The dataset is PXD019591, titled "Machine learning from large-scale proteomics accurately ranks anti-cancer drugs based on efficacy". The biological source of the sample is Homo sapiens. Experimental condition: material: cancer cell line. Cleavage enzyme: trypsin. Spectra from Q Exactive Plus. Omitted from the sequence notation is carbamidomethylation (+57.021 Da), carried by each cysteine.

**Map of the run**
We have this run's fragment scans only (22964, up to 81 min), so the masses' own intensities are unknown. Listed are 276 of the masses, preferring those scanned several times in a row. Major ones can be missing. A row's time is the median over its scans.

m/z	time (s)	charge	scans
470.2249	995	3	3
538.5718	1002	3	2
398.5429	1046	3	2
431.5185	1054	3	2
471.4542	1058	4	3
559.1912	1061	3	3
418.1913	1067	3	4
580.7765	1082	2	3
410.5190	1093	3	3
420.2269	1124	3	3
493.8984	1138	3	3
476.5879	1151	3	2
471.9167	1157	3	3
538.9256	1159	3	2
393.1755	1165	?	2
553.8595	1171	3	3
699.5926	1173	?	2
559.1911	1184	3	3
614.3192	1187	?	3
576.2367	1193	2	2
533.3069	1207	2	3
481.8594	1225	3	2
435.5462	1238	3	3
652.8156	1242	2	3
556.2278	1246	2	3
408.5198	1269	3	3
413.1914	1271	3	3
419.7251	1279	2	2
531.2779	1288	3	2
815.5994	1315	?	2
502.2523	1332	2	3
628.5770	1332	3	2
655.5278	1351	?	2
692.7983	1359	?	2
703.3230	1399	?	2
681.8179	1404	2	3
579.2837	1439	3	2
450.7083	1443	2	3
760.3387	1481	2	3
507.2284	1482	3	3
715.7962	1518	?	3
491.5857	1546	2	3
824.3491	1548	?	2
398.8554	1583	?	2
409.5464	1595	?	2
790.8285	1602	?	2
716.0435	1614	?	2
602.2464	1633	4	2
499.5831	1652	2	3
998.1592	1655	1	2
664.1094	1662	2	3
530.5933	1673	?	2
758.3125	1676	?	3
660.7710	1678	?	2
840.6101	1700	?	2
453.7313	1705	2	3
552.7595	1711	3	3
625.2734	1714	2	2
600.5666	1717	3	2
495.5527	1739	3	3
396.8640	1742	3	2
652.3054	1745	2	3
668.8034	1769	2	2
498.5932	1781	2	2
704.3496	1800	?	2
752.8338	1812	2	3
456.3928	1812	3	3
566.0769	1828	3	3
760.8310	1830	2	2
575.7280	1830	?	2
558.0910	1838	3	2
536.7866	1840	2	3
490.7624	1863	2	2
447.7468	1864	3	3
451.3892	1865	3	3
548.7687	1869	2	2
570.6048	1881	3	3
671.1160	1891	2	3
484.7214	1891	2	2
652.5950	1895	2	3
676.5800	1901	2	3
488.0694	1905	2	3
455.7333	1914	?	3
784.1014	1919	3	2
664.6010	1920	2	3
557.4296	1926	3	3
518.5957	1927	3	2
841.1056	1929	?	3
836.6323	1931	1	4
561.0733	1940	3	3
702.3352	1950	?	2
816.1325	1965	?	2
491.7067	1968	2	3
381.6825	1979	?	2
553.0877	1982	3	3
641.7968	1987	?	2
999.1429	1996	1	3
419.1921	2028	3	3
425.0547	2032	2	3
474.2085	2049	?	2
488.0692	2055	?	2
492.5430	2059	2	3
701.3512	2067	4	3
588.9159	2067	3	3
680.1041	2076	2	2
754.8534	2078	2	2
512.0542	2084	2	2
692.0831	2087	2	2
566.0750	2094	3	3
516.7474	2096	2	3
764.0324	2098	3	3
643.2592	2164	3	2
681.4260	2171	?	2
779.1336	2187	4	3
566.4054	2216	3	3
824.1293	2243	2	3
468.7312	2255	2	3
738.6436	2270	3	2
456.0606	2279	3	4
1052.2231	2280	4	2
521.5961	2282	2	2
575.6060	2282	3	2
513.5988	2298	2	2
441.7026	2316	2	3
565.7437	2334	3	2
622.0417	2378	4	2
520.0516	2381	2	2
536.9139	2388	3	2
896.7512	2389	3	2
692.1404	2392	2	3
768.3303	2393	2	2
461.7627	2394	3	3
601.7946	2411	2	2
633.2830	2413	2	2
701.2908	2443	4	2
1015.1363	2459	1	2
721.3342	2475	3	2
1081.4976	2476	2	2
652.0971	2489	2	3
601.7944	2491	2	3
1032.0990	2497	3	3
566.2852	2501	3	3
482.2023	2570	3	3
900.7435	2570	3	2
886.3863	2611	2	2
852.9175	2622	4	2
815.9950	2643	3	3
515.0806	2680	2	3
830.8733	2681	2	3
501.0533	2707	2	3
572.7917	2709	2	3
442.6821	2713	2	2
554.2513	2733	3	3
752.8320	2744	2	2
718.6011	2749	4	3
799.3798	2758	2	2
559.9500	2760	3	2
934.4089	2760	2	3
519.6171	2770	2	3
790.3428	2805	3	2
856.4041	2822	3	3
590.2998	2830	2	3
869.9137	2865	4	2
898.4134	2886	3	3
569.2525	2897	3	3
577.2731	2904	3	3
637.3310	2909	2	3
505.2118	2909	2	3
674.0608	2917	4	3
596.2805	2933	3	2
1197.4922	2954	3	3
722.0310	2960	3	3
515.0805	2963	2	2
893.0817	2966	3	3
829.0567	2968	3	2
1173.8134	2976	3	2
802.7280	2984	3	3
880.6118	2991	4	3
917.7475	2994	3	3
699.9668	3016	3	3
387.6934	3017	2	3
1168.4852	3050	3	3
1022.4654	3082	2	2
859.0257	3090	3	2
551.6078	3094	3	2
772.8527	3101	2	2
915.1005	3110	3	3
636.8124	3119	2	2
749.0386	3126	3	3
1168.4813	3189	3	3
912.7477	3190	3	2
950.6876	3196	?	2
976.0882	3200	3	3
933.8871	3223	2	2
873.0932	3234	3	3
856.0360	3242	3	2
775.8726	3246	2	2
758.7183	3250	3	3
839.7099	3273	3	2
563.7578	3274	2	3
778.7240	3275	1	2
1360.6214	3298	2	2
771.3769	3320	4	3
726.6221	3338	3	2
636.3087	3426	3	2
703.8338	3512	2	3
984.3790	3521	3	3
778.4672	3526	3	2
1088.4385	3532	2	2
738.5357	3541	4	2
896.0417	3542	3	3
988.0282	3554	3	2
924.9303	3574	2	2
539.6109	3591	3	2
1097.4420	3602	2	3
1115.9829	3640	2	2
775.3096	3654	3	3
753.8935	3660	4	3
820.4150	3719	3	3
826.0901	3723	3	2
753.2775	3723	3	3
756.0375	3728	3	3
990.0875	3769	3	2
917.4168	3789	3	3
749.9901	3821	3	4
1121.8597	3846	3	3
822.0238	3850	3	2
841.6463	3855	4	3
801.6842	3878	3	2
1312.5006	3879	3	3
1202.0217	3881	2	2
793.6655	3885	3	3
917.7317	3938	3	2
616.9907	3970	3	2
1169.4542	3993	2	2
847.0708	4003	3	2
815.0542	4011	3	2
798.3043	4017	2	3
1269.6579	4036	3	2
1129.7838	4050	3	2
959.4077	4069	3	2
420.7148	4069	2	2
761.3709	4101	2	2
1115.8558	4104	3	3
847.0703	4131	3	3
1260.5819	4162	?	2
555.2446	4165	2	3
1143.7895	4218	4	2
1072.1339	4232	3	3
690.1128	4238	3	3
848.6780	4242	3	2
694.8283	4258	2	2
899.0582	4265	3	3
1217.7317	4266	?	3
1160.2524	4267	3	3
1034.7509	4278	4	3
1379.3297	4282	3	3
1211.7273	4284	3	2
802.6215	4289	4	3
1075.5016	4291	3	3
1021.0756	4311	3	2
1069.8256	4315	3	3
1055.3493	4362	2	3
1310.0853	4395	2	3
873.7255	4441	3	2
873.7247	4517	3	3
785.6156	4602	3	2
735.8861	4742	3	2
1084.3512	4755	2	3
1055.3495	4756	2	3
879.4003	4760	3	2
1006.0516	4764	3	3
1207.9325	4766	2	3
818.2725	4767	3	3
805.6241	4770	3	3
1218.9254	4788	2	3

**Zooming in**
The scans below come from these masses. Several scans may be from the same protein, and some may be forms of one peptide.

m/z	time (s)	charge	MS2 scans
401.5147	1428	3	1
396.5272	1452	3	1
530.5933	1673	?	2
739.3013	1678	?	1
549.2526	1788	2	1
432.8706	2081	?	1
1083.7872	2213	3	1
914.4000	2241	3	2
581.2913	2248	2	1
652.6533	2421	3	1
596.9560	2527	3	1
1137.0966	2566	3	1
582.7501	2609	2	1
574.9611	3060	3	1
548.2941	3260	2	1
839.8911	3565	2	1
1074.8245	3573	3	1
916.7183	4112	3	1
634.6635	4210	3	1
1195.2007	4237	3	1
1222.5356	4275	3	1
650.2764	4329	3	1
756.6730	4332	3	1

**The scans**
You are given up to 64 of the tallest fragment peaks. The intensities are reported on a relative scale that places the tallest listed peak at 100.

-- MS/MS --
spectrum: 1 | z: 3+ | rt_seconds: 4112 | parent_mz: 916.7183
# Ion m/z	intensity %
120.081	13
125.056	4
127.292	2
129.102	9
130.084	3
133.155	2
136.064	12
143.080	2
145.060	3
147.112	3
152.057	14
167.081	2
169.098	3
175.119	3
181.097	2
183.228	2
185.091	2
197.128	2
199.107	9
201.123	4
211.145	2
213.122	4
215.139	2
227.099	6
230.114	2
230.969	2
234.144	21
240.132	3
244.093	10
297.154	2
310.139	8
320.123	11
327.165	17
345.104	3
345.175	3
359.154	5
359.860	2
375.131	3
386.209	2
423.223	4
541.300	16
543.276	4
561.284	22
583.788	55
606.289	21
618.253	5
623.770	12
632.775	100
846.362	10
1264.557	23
Candidate: SGVDQMDLFGDMSTPPDLNS(ph)PTESK, probability 0.90
From: Disabled homolog 2 (DAB2, P98082)
Labelled peaks:
* 120.081 = imm(F)
* 129.102 = y1-18
* 130.084 = y1-17
* 145.060 = b2
* 147.112 = y1
* 181.097 = internal TP-18
* 199.107 = internal TP
* 234.144 = y2
* 244.093 = internal DQ
* 310.139 = internal PPD
* 320.123 = internal FGD
* 345.175 = y3-18
* 359.154 = b4
* 375.131 = internal DQM
* 423.223 = internal PPDL
* 543.276 = y5-18
* 561.284 = y5
* 583.788 = y11-98^2
* 618.253 = b6
* 623.770 = y11-18^2
* 632.775 = y11^2
* 846.362 = b8

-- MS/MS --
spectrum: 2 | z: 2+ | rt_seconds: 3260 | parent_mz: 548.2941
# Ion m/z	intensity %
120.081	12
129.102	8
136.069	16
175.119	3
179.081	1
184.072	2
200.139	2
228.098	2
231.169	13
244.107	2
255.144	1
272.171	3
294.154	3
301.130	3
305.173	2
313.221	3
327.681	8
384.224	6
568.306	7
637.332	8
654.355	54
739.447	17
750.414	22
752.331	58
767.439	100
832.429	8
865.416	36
Candidate: KAIS(ph)SANLLV, probability 0.50; alternatively KAISS(ph)ANLLV, probability 0.35
From: Echinoderm microtubule-associated protein-like 3 (EML3, Q32P44)
Labelled peaks, taking the likeliest candidate:
* 200.139 = b2
* 231.169 = y2
* 313.221 = b3
* 327.681 = b7-98^2
* 384.224 = b8-98^2
* 654.355 = b7-98
* 752.331 = b7
* 767.439 = b8-98
* 865.416 = b8

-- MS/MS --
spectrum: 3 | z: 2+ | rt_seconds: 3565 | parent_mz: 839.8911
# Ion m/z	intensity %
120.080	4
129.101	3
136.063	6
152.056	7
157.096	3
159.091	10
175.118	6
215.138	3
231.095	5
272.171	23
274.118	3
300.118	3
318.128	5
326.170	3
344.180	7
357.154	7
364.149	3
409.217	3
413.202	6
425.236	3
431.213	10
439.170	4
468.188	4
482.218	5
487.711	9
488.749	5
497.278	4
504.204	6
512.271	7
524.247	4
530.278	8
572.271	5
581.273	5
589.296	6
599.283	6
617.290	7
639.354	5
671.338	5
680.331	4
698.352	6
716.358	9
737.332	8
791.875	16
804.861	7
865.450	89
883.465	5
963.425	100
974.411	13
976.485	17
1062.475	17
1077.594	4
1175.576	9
Candidate: WSTELVPEGLQS(ph)PR, probability 0.99
From: Unconventional myosin-IXa (MYO9A, B2RTY4)
Labelled peaks:
* 159.091 = imm(W)
* 175.118 = y1
* 231.095 = internal TE
* 272.171 = y2
* 274.118 = b2
* 300.118 = internal STE-18
* 318.128 = internal STE
* 326.170 = internal VPE
* 344.180 = internal TEL
* 357.154 = b3-18
* 431.213 = internal STEL
* 439.170 = y3
* 482.218 = y8^2
* 504.204 = b4
* 589.296 = a5
* 599.283 = b5-18
* 617.290 = b5
* 639.354 = y6-98
* 698.352 = b6-18
* 716.358 = b6
* 737.332 = y6
* 865.450 = y8-98
* 963.425 = y8
* 1077.594 = y10-98
* 1175.576 = y10

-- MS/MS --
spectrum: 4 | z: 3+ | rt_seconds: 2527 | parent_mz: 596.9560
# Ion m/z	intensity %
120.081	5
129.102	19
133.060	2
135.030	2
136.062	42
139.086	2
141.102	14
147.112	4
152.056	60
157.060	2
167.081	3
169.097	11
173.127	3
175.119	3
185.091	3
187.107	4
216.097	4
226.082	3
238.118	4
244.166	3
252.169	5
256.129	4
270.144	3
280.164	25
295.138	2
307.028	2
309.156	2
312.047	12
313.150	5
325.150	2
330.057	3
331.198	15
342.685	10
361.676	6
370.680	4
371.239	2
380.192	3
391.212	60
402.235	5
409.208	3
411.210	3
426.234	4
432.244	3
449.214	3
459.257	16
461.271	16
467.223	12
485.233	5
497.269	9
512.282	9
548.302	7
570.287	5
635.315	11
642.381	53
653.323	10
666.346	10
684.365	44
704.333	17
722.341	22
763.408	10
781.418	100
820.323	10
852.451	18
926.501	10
Candidate: SSLQS(ph)PASVAPPQGPGTK, probability 0.65; alternatively S(ph)SLQSPASVAPPQGPGTK, probability 0.10; alternatively SS(ph)LQSPASVAPPQGPGTK, probability 0.10
From: Coiled-coil domain-containing protein 88B (CCDC88B, A6NC98)
Labelled peaks, taking the likeliest candidate:
* 129.102 = y1-18
* 141.102 = internal PA-28
* 147.112 = y1
* 157.060 = b2-18
* 169.097 = internal PA
* 187.107 = internal SV
* 238.118 = internal PAS-18
* 256.129 = internal PAS
* 270.144 = b3-18
* 313.150 = internal GPGT
* 342.685 = y7^2
* 380.192 = internal PPQG
* 391.212 = y8^2
* 402.235 = y4
* 426.234 = internal PASVA
* 459.257 = y5
* 485.233 = b5-98
* 570.287 = y6-17
* 653.323 = b7-98
* 684.365 = y7
* 763.408 = y8-18
* 781.418 = y8
* 820.323 = b8-18
* 852.451 = y9

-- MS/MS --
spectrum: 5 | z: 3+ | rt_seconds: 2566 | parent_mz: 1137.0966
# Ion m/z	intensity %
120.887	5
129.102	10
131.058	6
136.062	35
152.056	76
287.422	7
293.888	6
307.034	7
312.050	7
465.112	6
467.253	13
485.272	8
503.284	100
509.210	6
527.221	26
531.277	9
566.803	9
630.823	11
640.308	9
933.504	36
Candidate: GTGS(ph)GGQLQDLDCSS(ph)S(ph)DDEGAAQNSTKPSATK, probability 0.10; alternatively GTGS(ph)GGQLQDLDCS(ph)SS(ph)DDEGAAQNSTKPSATK, probability 0.10; alternatively GTGS(ph)GGQLQDLDCS(ph)S(ph)SDDEGAAQNSTKPSATK, probability 0.10; alternatively GT(ph)GSGGQLQDLDCSS(ph)S(ph)DDEGAAQNSTKPSATK, probability 0.05
From: Signal recognition particle receptor subunit alpha (SRPRA, P08240), if the peptide is right
Labelled peaks, taking the likeliest candidate:
* 129.102 = y1-18
* 467.253 = y9^2
* 485.272 = y5-18
* 503.284 = y5
* 527.221 = b7-98
* 531.277 = y10^2
* 566.803 = y11^2
* 630.823 = y13^2
* 640.308 = b8-98
* 933.504 = y9

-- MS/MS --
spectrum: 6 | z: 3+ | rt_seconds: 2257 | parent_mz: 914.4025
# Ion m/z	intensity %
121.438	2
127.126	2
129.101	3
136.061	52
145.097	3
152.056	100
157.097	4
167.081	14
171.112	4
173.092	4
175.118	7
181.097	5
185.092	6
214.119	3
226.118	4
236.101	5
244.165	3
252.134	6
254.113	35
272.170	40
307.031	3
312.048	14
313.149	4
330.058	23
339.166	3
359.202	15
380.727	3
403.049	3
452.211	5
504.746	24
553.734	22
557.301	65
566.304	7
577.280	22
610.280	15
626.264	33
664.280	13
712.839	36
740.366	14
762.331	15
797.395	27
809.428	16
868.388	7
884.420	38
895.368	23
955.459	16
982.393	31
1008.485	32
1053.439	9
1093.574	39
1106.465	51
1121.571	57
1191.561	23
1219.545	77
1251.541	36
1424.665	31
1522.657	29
Candidate: ATAS(ph)PRPSSGNIPSSPTASGGGS(ph)PTSPR, probability 0.98
From: Bridging integrator 2 (BIN2, Q9UBW5)
Labelled peaks:
* 145.097 = a2
* 157.097 = internal PS-28
* 167.081 = internal PS-18
* 173.092 = b2
* 175.118 = y1
* 185.092 = internal PS
* 226.118 = b3-18
* 272.170 = y2
* 313.149 = b4-98
* 359.202 = y3
* 504.746 = b11-98^2
* 553.734 = b11^2
* 557.301 = y5
* 566.304 = b6-98
* 577.280 = y13-98^2
* 610.280 = b12^2
* 626.264 = y13^2
* 664.280 = b6
* 712.839 = y16-98^2
* 740.366 = y8-98
* 797.395 = y9-98
* 884.420 = y10-98
* 895.368 = y9
* 955.459 = y11-98
* 982.393 = y10
* 1008.485 = b11-98
* 1053.439 = y11
* 1106.465 = b11
* 1121.571 = b12-98
* 1219.545 = b12
* 1251.541 = y13
* 1424.665 = y16-98
* 1522.657 = y16

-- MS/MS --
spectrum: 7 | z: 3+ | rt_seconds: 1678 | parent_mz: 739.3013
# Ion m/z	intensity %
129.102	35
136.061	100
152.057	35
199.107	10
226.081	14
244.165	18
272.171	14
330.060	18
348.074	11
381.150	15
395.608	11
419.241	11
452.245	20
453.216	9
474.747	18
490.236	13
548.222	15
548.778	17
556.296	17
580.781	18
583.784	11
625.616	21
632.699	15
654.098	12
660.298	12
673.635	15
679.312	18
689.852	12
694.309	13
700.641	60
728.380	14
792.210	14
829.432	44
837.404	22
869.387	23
Candidate: ENHGQADHS(ph)PSM(ox)TATHFPR, probability 0.85
From: SH3 domain-binding protein 1 (SH3BP1, Q9Y3L3) (or a close relative)
Labelled peaks:
* 226.081 = b2-18
* 272.171 = y2
* 381.150 = b3
* 419.241 = y3
* 548.222 = b5-18
* 548.778 = y10-64^2
* 556.296 = y4
* 580.781 = y10^2
* 728.380 = y6
* 829.432 = y7
* 869.387 = y16-98^2

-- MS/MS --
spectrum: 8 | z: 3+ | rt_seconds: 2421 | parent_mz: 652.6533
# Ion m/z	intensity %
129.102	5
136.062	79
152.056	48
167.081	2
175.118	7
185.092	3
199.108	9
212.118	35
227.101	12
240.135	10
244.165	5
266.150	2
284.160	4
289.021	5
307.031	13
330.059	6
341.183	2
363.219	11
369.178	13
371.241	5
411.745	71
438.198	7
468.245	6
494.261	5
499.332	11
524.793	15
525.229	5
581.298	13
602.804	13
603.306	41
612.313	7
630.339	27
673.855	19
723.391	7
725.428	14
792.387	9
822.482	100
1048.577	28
Candidate: TS(ph)LEVSPNPEPPEKPVR, probability 0.60; alternatively T(ph)SLEVSPNPEPPEKPVR, probability 0.40
From: Bridging integrator 2 (BIN2, Q9UBW5)
Labelled peaks, taking the likeliest candidate:
* 167.081 = internal SP-18
* 175.118 = y1
* 185.092 = internal SP
* 199.108 = internal PE-28
* 227.101 = internal PE
* 284.160 = b3-98
* 363.219 = y6^2
* 371.241 = y3
* 411.745 = y7^2
* 438.198 = internal PNPE
* 499.332 = y4
* 524.793 = y9^2
* 630.339 = y11^2
* 673.855 = y12^2
* 723.391 = y13^2
* 725.428 = y6
* 822.482 = y7
* 1048.577 = y9

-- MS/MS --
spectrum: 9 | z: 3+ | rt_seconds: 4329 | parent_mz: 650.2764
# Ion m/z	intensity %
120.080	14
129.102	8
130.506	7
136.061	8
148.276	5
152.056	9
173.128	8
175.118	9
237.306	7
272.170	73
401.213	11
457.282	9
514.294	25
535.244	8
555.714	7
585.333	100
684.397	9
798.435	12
Candidate: S(ph)LSCLS(ph)DLDGGVALEPR, probability 0.35; alternatively S(ph)LS(ph)CLSDLDGGVALEPR, probability 0.30; alternatively SLS(ph)CLS(ph)DLDGGVALEPR, probability 0.25
From: Protein phosphatase 1 regulatory subunit 3D (PPP1R3D, O95685)
Labelled peaks, taking the likeliest candidate:
* 175.118 = y1
* 272.170 = y2
* 401.213 = y3
* 514.294 = y4
* 585.333 = y5
* 684.397 = y6
* 798.435 = y8

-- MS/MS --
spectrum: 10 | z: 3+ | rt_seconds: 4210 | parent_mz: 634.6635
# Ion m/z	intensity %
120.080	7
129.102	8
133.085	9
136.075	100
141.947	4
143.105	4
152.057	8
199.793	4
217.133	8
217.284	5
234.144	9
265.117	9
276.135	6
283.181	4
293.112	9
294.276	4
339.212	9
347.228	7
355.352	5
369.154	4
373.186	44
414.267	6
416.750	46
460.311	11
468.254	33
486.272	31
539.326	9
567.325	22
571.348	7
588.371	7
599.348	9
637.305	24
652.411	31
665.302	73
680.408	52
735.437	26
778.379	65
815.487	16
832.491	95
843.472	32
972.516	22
Candidate: RLS(ph)EVIYEPFQLLSK, probability 0.99
From: Testis-expressed protein 2 (TEX2, Q8IWB9)
Labelled peaks:
* 120.080 = imm(F)
* 129.102 = y1-18
* 136.075 = imm(Y)
* 234.144 = y2
* 265.117 = internal YE-28
* 276.135 = internal FQ
* 293.112 = internal YE
* 339.212 = b3-98
* 347.228 = y3
* 373.186 = internal PFQ
* 416.750 = y7^2
* 460.311 = y4
* 468.254 = b4-98
* 486.272 = internal PFQL
* 567.325 = b5-98
* 571.348 = y5-17
* 588.371 = y5
* 637.305 = a5
* 665.302 = b5
* 680.408 = b6-98
* 735.437 = y6
* 778.379 = b6
* 832.491 = y7
* 843.472 = b7-98
* 972.516 = b8-98

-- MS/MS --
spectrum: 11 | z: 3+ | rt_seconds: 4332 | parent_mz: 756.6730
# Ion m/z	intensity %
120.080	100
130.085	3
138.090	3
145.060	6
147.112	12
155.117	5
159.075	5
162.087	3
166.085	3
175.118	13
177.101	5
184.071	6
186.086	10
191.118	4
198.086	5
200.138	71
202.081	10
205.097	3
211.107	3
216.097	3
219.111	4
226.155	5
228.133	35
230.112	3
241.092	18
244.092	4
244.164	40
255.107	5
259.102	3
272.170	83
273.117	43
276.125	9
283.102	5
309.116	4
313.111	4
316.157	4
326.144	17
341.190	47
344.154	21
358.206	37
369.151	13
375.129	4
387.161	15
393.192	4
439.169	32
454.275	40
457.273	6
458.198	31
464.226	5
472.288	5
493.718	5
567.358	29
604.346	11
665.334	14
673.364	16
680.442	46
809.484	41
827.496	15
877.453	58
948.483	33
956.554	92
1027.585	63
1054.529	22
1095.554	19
Candidate: NLIDSMDQSAFAGFS(ph)FVNPK, probability 0.99
From: Protein kinase C delta type (PRKCD, Q05655)
Labelled peaks:
* 120.080 = imm(F)
* 130.085 = y1-17
* 147.112 = y1
* 200.138 = a2
* 211.107 = b2-17
* 226.155 = y2-18
* 228.133 = b2
* 244.164 = y2
* 358.206 = y3
* 375.129 = internal MDQ
* 457.273 = y4
* 604.346 = y5
* 673.364 = y6-98
* 877.453 = y8-98
* 948.483 = y9-98
* 1095.554 = y10-98

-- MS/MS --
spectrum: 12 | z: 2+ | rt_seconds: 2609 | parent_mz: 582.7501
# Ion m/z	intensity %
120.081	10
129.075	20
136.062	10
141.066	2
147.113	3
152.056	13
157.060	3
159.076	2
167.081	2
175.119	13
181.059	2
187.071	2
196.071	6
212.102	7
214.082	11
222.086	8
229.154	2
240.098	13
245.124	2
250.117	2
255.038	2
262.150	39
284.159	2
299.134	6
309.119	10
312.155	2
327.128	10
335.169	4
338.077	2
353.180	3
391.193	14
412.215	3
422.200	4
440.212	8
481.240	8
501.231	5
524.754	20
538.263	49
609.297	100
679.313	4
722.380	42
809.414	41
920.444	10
Candidate: SS(ph)TSLAFESR, probability 0.50; alternatively S(ph)STSLAFESR, probability 0.45
From: Cytospin-B (SPECC1, Q5M775)
Labelled peaks, taking the likeliest candidate:
* 120.081 = imm(F)
* 157.060 = b2-98
* 175.119 = y1
* 245.124 = y2-17
* 255.038 = b2
* 262.150 = y2
* 338.077 = b3-18
* 353.180 = y6-17^2
* 391.193 = y3
* 538.263 = y4
* 609.297 = y5
* 722.380 = y6
* 809.414 = y7

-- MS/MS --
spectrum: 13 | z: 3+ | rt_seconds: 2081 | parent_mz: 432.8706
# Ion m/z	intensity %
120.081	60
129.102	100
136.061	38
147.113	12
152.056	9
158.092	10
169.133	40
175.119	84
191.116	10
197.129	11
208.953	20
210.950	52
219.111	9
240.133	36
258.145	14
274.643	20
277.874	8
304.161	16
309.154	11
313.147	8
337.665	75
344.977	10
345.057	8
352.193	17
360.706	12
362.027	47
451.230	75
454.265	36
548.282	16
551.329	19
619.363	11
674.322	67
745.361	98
Candidate: KEPVAGS(ph)PFER, probability 0.99
From: Hypermethylated in cancer 2 protein (HIC2, Q96JB3)
Labelled peaks:
* 120.081 = imm(F)
* 158.092 = y1-17
* 169.133 = internal PV-28
* 175.119 = y1
* 197.129 = internal PV
* 240.133 = b2-18
* 258.145 = b2
* 274.643 = y4^2
* 304.161 = y2
* 309.154 = y5-98^2
* 337.665 = y6-98^2
* 451.230 = y3
* 454.265 = b4
* 548.282 = y4
* 674.322 = y6-98
* 745.361 = y7-98

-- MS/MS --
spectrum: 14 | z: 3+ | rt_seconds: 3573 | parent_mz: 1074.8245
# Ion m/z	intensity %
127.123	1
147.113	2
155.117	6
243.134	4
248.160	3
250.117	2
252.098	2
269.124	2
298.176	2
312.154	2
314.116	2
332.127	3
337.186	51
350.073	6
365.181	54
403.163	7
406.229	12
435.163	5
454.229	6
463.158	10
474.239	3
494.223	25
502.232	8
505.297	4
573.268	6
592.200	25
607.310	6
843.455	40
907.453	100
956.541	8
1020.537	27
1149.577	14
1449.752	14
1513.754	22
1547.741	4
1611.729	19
Candidate: unidentified

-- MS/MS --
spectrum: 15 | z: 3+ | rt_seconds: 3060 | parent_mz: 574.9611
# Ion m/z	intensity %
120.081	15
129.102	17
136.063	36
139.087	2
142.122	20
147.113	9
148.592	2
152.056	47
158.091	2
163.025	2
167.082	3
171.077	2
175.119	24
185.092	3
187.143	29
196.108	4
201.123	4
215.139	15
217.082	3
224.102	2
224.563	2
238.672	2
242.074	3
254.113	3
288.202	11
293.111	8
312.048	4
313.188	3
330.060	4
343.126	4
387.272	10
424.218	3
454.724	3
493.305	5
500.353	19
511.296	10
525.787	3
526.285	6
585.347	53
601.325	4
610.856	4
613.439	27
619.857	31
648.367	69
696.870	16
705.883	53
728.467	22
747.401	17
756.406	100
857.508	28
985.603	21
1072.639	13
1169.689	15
Candidate: ITDGS(ph)PSKEDLLVLR, probability 0.99
From: Cohesin subunit SA-1 (STAG1, Q8WVM7)
Labelled peaks:
* 158.091 = y1-17
* 167.082 = internal PS-18
* 175.119 = y1
* 185.092 = internal PS
* 187.143 = a2
* 215.139 = b2
* 217.082 = internal TD
* 288.202 = y2
* 313.188 = internal PSK
* 387.272 = y3
* 493.305 = y8^2
* 500.353 = y4
* 585.347 = y10^2
* 613.439 = y5
* 619.857 = y11-98^2
* 648.367 = y12-98^2
* 705.883 = y13-98^2
* 728.467 = y6
* 756.406 = y14-98^2
* 857.508 = y7
* 985.603 = y8
* 1072.639 = y9
* 1169.689 = y10

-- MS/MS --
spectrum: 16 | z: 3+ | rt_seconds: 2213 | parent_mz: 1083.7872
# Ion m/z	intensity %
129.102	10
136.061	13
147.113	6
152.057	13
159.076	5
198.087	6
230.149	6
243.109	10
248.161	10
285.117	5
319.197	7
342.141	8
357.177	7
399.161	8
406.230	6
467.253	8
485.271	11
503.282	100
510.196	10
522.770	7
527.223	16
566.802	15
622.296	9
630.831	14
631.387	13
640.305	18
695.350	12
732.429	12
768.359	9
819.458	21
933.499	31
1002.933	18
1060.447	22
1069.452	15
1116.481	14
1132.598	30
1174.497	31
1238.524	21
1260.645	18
Candidate: GTGS(ph)GGQLQDLDCSSSDDEGAAQNSTKPSATK, probability 0.55; alternatively GTGSGGQLQDLDCSSS(ph)DDEGAAQNSTKPSATK, probability 0.10; alternatively GT(ph)GSGGQLQDLDCSSSDDEGAAQNSTKPSATK, probability 0.10; alternatively GTGSGGQLQDLDCSS(ph)SDDEGAAQNSTKPSATK, probability 0.10
From: Signal recognition particle receptor subunit alpha (SRPRA, P08240)
Labelled peaks, taking the likeliest candidate:
* 129.102 = y1-18
* 147.113 = y1
* 159.076 = b2
* 198.087 = b3-18
* 230.149 = y2-18
* 243.109 = internal QN
* 248.161 = y2
* 285.117 = b4-98
* 319.197 = y3
* 342.141 = b5-98
* 357.177 = internal LQD
* 399.161 = b6-98
* 406.230 = y4
* 467.253 = y9^2
* 485.271 = y5-18
* 503.282 = y5
* 522.770 = y10-17^2
* 527.223 = b7-98
* 566.802 = y11^2
* 630.831 = y13^2
* 640.305 = b8-98
* 695.350 = y14^2
* 732.429 = y7
* 768.359 = b9-98
* 819.458 = y8
* 933.499 = y9
* 1069.452 = y21-18^2
* 1132.598 = y11
* 1260.645 = y13

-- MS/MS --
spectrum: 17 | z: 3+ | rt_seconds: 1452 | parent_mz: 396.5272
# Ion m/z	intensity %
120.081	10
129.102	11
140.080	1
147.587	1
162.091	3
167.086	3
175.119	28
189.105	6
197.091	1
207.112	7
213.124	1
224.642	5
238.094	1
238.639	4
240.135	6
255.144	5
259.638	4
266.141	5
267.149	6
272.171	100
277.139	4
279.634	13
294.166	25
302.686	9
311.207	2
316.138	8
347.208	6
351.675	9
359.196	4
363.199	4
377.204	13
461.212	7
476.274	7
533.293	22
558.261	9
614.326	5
Candidate: RHT(ph)VGVADPR, probability 0.99
From: Serine/threonine-protein kinase SIK3 (SIK3, Q9Y2K2)
Labelled peaks:
* 147.587 = b2^2
* 175.119 = y1
* 189.105 = b3-98^2
* 238.094 = b3^2
* 238.639 = b4-98^2
* 255.144 = y2-17
* 267.149 = b5-98^2
* 272.171 = y2
* 277.139 = b2-17
* 294.166 = b2
* 316.138 = b5^2
* 377.204 = b3-98
* 476.274 = b4-98
* 533.293 = b5-98
* 614.326 = y6

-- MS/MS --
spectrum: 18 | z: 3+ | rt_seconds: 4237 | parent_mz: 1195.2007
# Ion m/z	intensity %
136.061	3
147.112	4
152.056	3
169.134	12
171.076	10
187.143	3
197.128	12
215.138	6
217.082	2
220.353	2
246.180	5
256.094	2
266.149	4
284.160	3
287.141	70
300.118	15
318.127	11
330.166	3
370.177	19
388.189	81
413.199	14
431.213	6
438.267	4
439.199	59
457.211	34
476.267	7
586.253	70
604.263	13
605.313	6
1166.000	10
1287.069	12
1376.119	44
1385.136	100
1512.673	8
Candidate: (ac)-MITSELPVLQDSTNETTAHSDAGS(ph)ELEETEVK, probability 0.50; alternatively (ac)-MITSELPVLQDSTNETTAHS(ph)DAGSELEETEVK, probability 0.25; alternatively (ac)-MITSELPVLQDS(ph)TNETTAHSDAGSELEETEVK, probability 0.05
From: Cohesin subunit SA-1 (STAG1, Q8WVM7), if the peptide is right
Labelled peaks, taking the likeliest candidate:
* 147.112 = y1
* 169.134 = internal PV-28
* 187.143 = internal IT-28
* 197.128 = internal PV
* 215.138 = internal IT
* 217.082 = internal SE
* 246.180 = y2
* 287.141 = b2
* 300.118 = internal TSE-18
* 318.127 = internal TSE
* 330.166 = internal SEL
* 370.177 = b3-18
* 388.189 = b3
* 431.213 = internal ITSE
* 438.267 = internal PVLQ
* 457.211 = b4-18
* 476.267 = y4
* 586.253 = b5-18
* 604.263 = b5
* 605.313 = y5
* 1287.069 = y24-98^2
* 1385.136 = y26-98^2
* 1512.673 = y14-98

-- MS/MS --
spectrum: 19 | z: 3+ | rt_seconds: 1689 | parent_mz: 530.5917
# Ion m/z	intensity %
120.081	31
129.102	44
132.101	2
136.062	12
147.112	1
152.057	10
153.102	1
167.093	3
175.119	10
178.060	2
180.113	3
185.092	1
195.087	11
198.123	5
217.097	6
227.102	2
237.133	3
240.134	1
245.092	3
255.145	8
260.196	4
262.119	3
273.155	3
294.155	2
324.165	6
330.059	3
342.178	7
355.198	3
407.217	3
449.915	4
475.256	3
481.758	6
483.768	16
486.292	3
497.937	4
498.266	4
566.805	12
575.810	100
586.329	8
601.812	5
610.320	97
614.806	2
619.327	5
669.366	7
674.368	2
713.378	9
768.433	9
Candidate: GSKS(ph)PSPRPNMPVR, probability 0.80; alternatively GSKSPS(ph)PRPNMPVR, probability 0.05
From: 3'-5' RNA helicase YTHDC2 (YTHDC2, Q9H6S0)
Labelled peaks, taking the likeliest candidate:
* 175.119 = y1
* 185.092 = internal PS
* 255.145 = b3-18
* 273.155 = b3
* 342.178 = b4-98
* 475.256 = y8-17^2
* 483.768 = y8^2
* 497.937 = parent-98^3
* 566.805 = y10-18^2
* 575.810 = y10^2
* 610.320 = y11-98^2
* 674.368 = y12-98^2
* 713.378 = y6

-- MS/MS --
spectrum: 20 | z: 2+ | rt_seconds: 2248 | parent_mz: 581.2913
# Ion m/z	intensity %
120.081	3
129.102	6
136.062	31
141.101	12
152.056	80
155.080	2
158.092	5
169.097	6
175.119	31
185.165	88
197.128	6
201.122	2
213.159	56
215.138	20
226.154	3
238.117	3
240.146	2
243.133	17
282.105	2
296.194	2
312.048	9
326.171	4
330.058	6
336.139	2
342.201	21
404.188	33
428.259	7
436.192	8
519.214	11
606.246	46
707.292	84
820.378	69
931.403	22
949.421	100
Candidate: VLELTSDNDR, probability 0.99
From: CCAAT/enhancer-binding protein alpha (CEBPA, P49715)
Labelled peaks:
* 158.092 = y1-17
* 175.119 = y1
* 185.165 = a2
* 197.128 = internal LT-18
* 213.159 = b2
* 215.138 = internal LT
* 243.133 = internal LE
* 342.201 = b3
* 404.188 = y3
* 519.214 = y4
* 606.246 = y5
* 707.292 = y6
* 820.378 = y7
* 931.403 = y8-18
* 949.421 = y8

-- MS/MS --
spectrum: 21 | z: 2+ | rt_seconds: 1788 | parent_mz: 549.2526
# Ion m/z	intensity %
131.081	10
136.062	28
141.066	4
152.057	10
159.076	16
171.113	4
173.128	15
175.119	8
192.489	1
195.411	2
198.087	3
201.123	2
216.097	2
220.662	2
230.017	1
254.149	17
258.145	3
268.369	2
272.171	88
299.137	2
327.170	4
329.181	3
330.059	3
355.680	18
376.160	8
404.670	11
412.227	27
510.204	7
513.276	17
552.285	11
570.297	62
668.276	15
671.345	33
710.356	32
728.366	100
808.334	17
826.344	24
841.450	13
Candidate: ASLGTGTAS(ph)PR, probability 0.99
From: Bridging integrator 2 (BIN2, Q9UBW5)
Labelled peaks:
* 131.081 = a2
* 141.066 = b2-18
* 159.076 = b2
* 171.113 = internal LG
* 173.128 = internal SL-28
* 175.119 = y1
* 198.087 = internal GTG-18
* 201.123 = internal SL
* 216.097 = internal GTG
* 254.149 = b3-18
* 258.145 = internal SLG
* 272.171 = y2
* 329.181 = b4
* 376.160 = y7-18^2
* 404.670 = y8-18^2
* 510.204 = y4
* 513.276 = y5-98
* 668.276 = y6
* 671.345 = y7-98
* 841.450 = y9-98

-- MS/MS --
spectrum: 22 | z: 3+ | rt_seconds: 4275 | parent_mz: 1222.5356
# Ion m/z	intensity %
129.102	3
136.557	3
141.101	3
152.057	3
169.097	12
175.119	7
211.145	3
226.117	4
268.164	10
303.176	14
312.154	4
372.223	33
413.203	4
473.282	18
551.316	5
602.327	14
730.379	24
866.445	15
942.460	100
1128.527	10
Candidate: GPSPLVTMT(ph)PAVPAVT(ph)PVDEESSDGEPDQEAVQR, probability 0.20; alternatively GPSPLVTMT(ph)PAVPAVTPVDEESS(ph)DGEPDQEAVQR, probability 0.15; alternatively GPSPLVTMT(ph)PAVPAVTPVDEES(ph)SDGEPDQEAVQR, probability 0.15; alternatively GPSPLVTMTPAVPAVT(ph)PVDEESS(ph)DGEPDQEAVQR, probability 0.05
From: a variant or close relative of Serine/threonine-protein kinase SIK3 (SIK3, Q9Y2K2), if the peptide is right
Labelled peaks, taking the likeliest candidate:
* 141.101 = internal PA-28
* 169.097 = internal PA
* 175.119 = y1
* 211.145 = internal PL
* 268.164 = internal PAV
* 303.176 = y2
* 312.154 = internal PVD
* 473.282 = y4
* 551.316 = b6
* 602.327 = y5
* 730.379 = y6
* 866.445 = b9-98
* 942.460 = y8
* 1128.527 = y10

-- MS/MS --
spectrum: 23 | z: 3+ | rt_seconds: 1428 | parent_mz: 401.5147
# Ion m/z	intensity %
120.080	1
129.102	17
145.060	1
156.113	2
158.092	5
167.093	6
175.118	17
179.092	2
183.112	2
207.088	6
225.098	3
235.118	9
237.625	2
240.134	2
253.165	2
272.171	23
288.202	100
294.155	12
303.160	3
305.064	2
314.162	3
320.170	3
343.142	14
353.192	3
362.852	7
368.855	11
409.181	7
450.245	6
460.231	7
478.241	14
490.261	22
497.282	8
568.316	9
Candidate: HS(ph)LTGHSDIR, probability 0.75; alternatively HSLT(ph)GHSDIR, probability 0.25
From: Serine/threonine-protein kinase SIK3 (SIK3, Q9Y2K2)
Labelled peaks, taking the likeliest candidate:
* 158.092 = y1-17
* 175.118 = y1
* 207.088 = b2-98
* 225.098 = internal HS
* 288.202 = y2
* 305.064 = b2
* 314.162 = y5^2
* 320.170 = b3-98
* 368.855 = parent-98^3
* 409.181 = b8-98^2
* 478.241 = b5-98
* 490.261 = y4

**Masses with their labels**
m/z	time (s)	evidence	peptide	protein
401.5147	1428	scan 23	HS(ph)LTGHSDIR (site uncertain)	SIK3
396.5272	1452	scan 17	RHT(ph)VGVADPR	SIK3
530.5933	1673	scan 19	GSKS(ph)PSPRPNMPVR (site uncertain)	YTHDC2
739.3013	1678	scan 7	ENHGQADHS(ph)PSM(ox)TATHFPR	SH3BP1 (or a close relative)
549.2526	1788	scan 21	ASLGTGTAS(ph)PR	BIN2
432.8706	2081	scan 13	KEPVAGS(ph)PFER	HIC2
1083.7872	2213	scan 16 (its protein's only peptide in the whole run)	GTGS(ph)GGQLQDLDCSSSDDEGAAQNSTKPSATK (site uncertain)	SRPRA (rests on one peptide)
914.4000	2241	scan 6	ATAS(ph)PRPSSGNIPSSPTASGGGS(ph)PTSPR	BIN2
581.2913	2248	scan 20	VLELTSDNDR	CEBPA
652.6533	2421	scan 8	TS(ph)LEVSPNPEPPEKPVR (site uncertain)	BIN2
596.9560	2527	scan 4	SSLQS(ph)PASVAPPQGPGTK (site uncertain)	CCDC88B
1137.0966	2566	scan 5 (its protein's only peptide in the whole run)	GTGS(ph)GGQLQDLDCSS(ph)S(ph)DDEGAAQNSTKPSATK (only a guess)	SRPRA, if the peptide is right (rests on one peptide)
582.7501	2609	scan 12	SS(ph)TSLAFESR (site uncertain)	SPECC1
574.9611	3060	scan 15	ITDGS(ph)PSKEDLLVLR	STAG1
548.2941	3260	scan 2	KAIS(ph)SANLLV (site uncertain)	EML3
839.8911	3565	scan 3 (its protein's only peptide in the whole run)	WSTELVPEGLQS(ph)PR	MYO9A (rests on one peptide)
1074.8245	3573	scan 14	unknown	-
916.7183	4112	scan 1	SGVDQMDLFGDMSTPPDLNS(ph)PTESK	DAB2
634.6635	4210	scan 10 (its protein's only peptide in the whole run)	RLS(ph)EVIYEPFQLLSK	TEX2 (rests on one peptide)
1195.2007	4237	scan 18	(ac)-MITSELPVLQDSTNETTAHSDAGS(ph)ELEETEVK (uncertain)	STAG1, if the peptide is right
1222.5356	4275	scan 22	GPSPLVTMT(ph)PAVPAVT(ph)PVDEESSDGEPDQEAVQR (only a guess)	a variant or close relative of SIK3, if the peptide is right
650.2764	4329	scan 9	S(ph)LSCLS(ph)DLDGGVALEPR (site uncertain)	PPP1R3D
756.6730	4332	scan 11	NLIDSMDQSAFAGFS(ph)FVNPK	PRKCD

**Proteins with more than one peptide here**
- Scans 6, 8 and 21: 3 peptides of Bridging integrator 2 (BIN2, Q9UBW5). These scans cover residues 422-477 of its 565 residues.
- Scans 17 and 23: 2 peptides of Serine/threonine-protein kinase SIK3 (SIK3, Q9Y2K2). These scans cover residues 467-476 and 977-986 of its 1321 residues. Scan 22 may belong here too.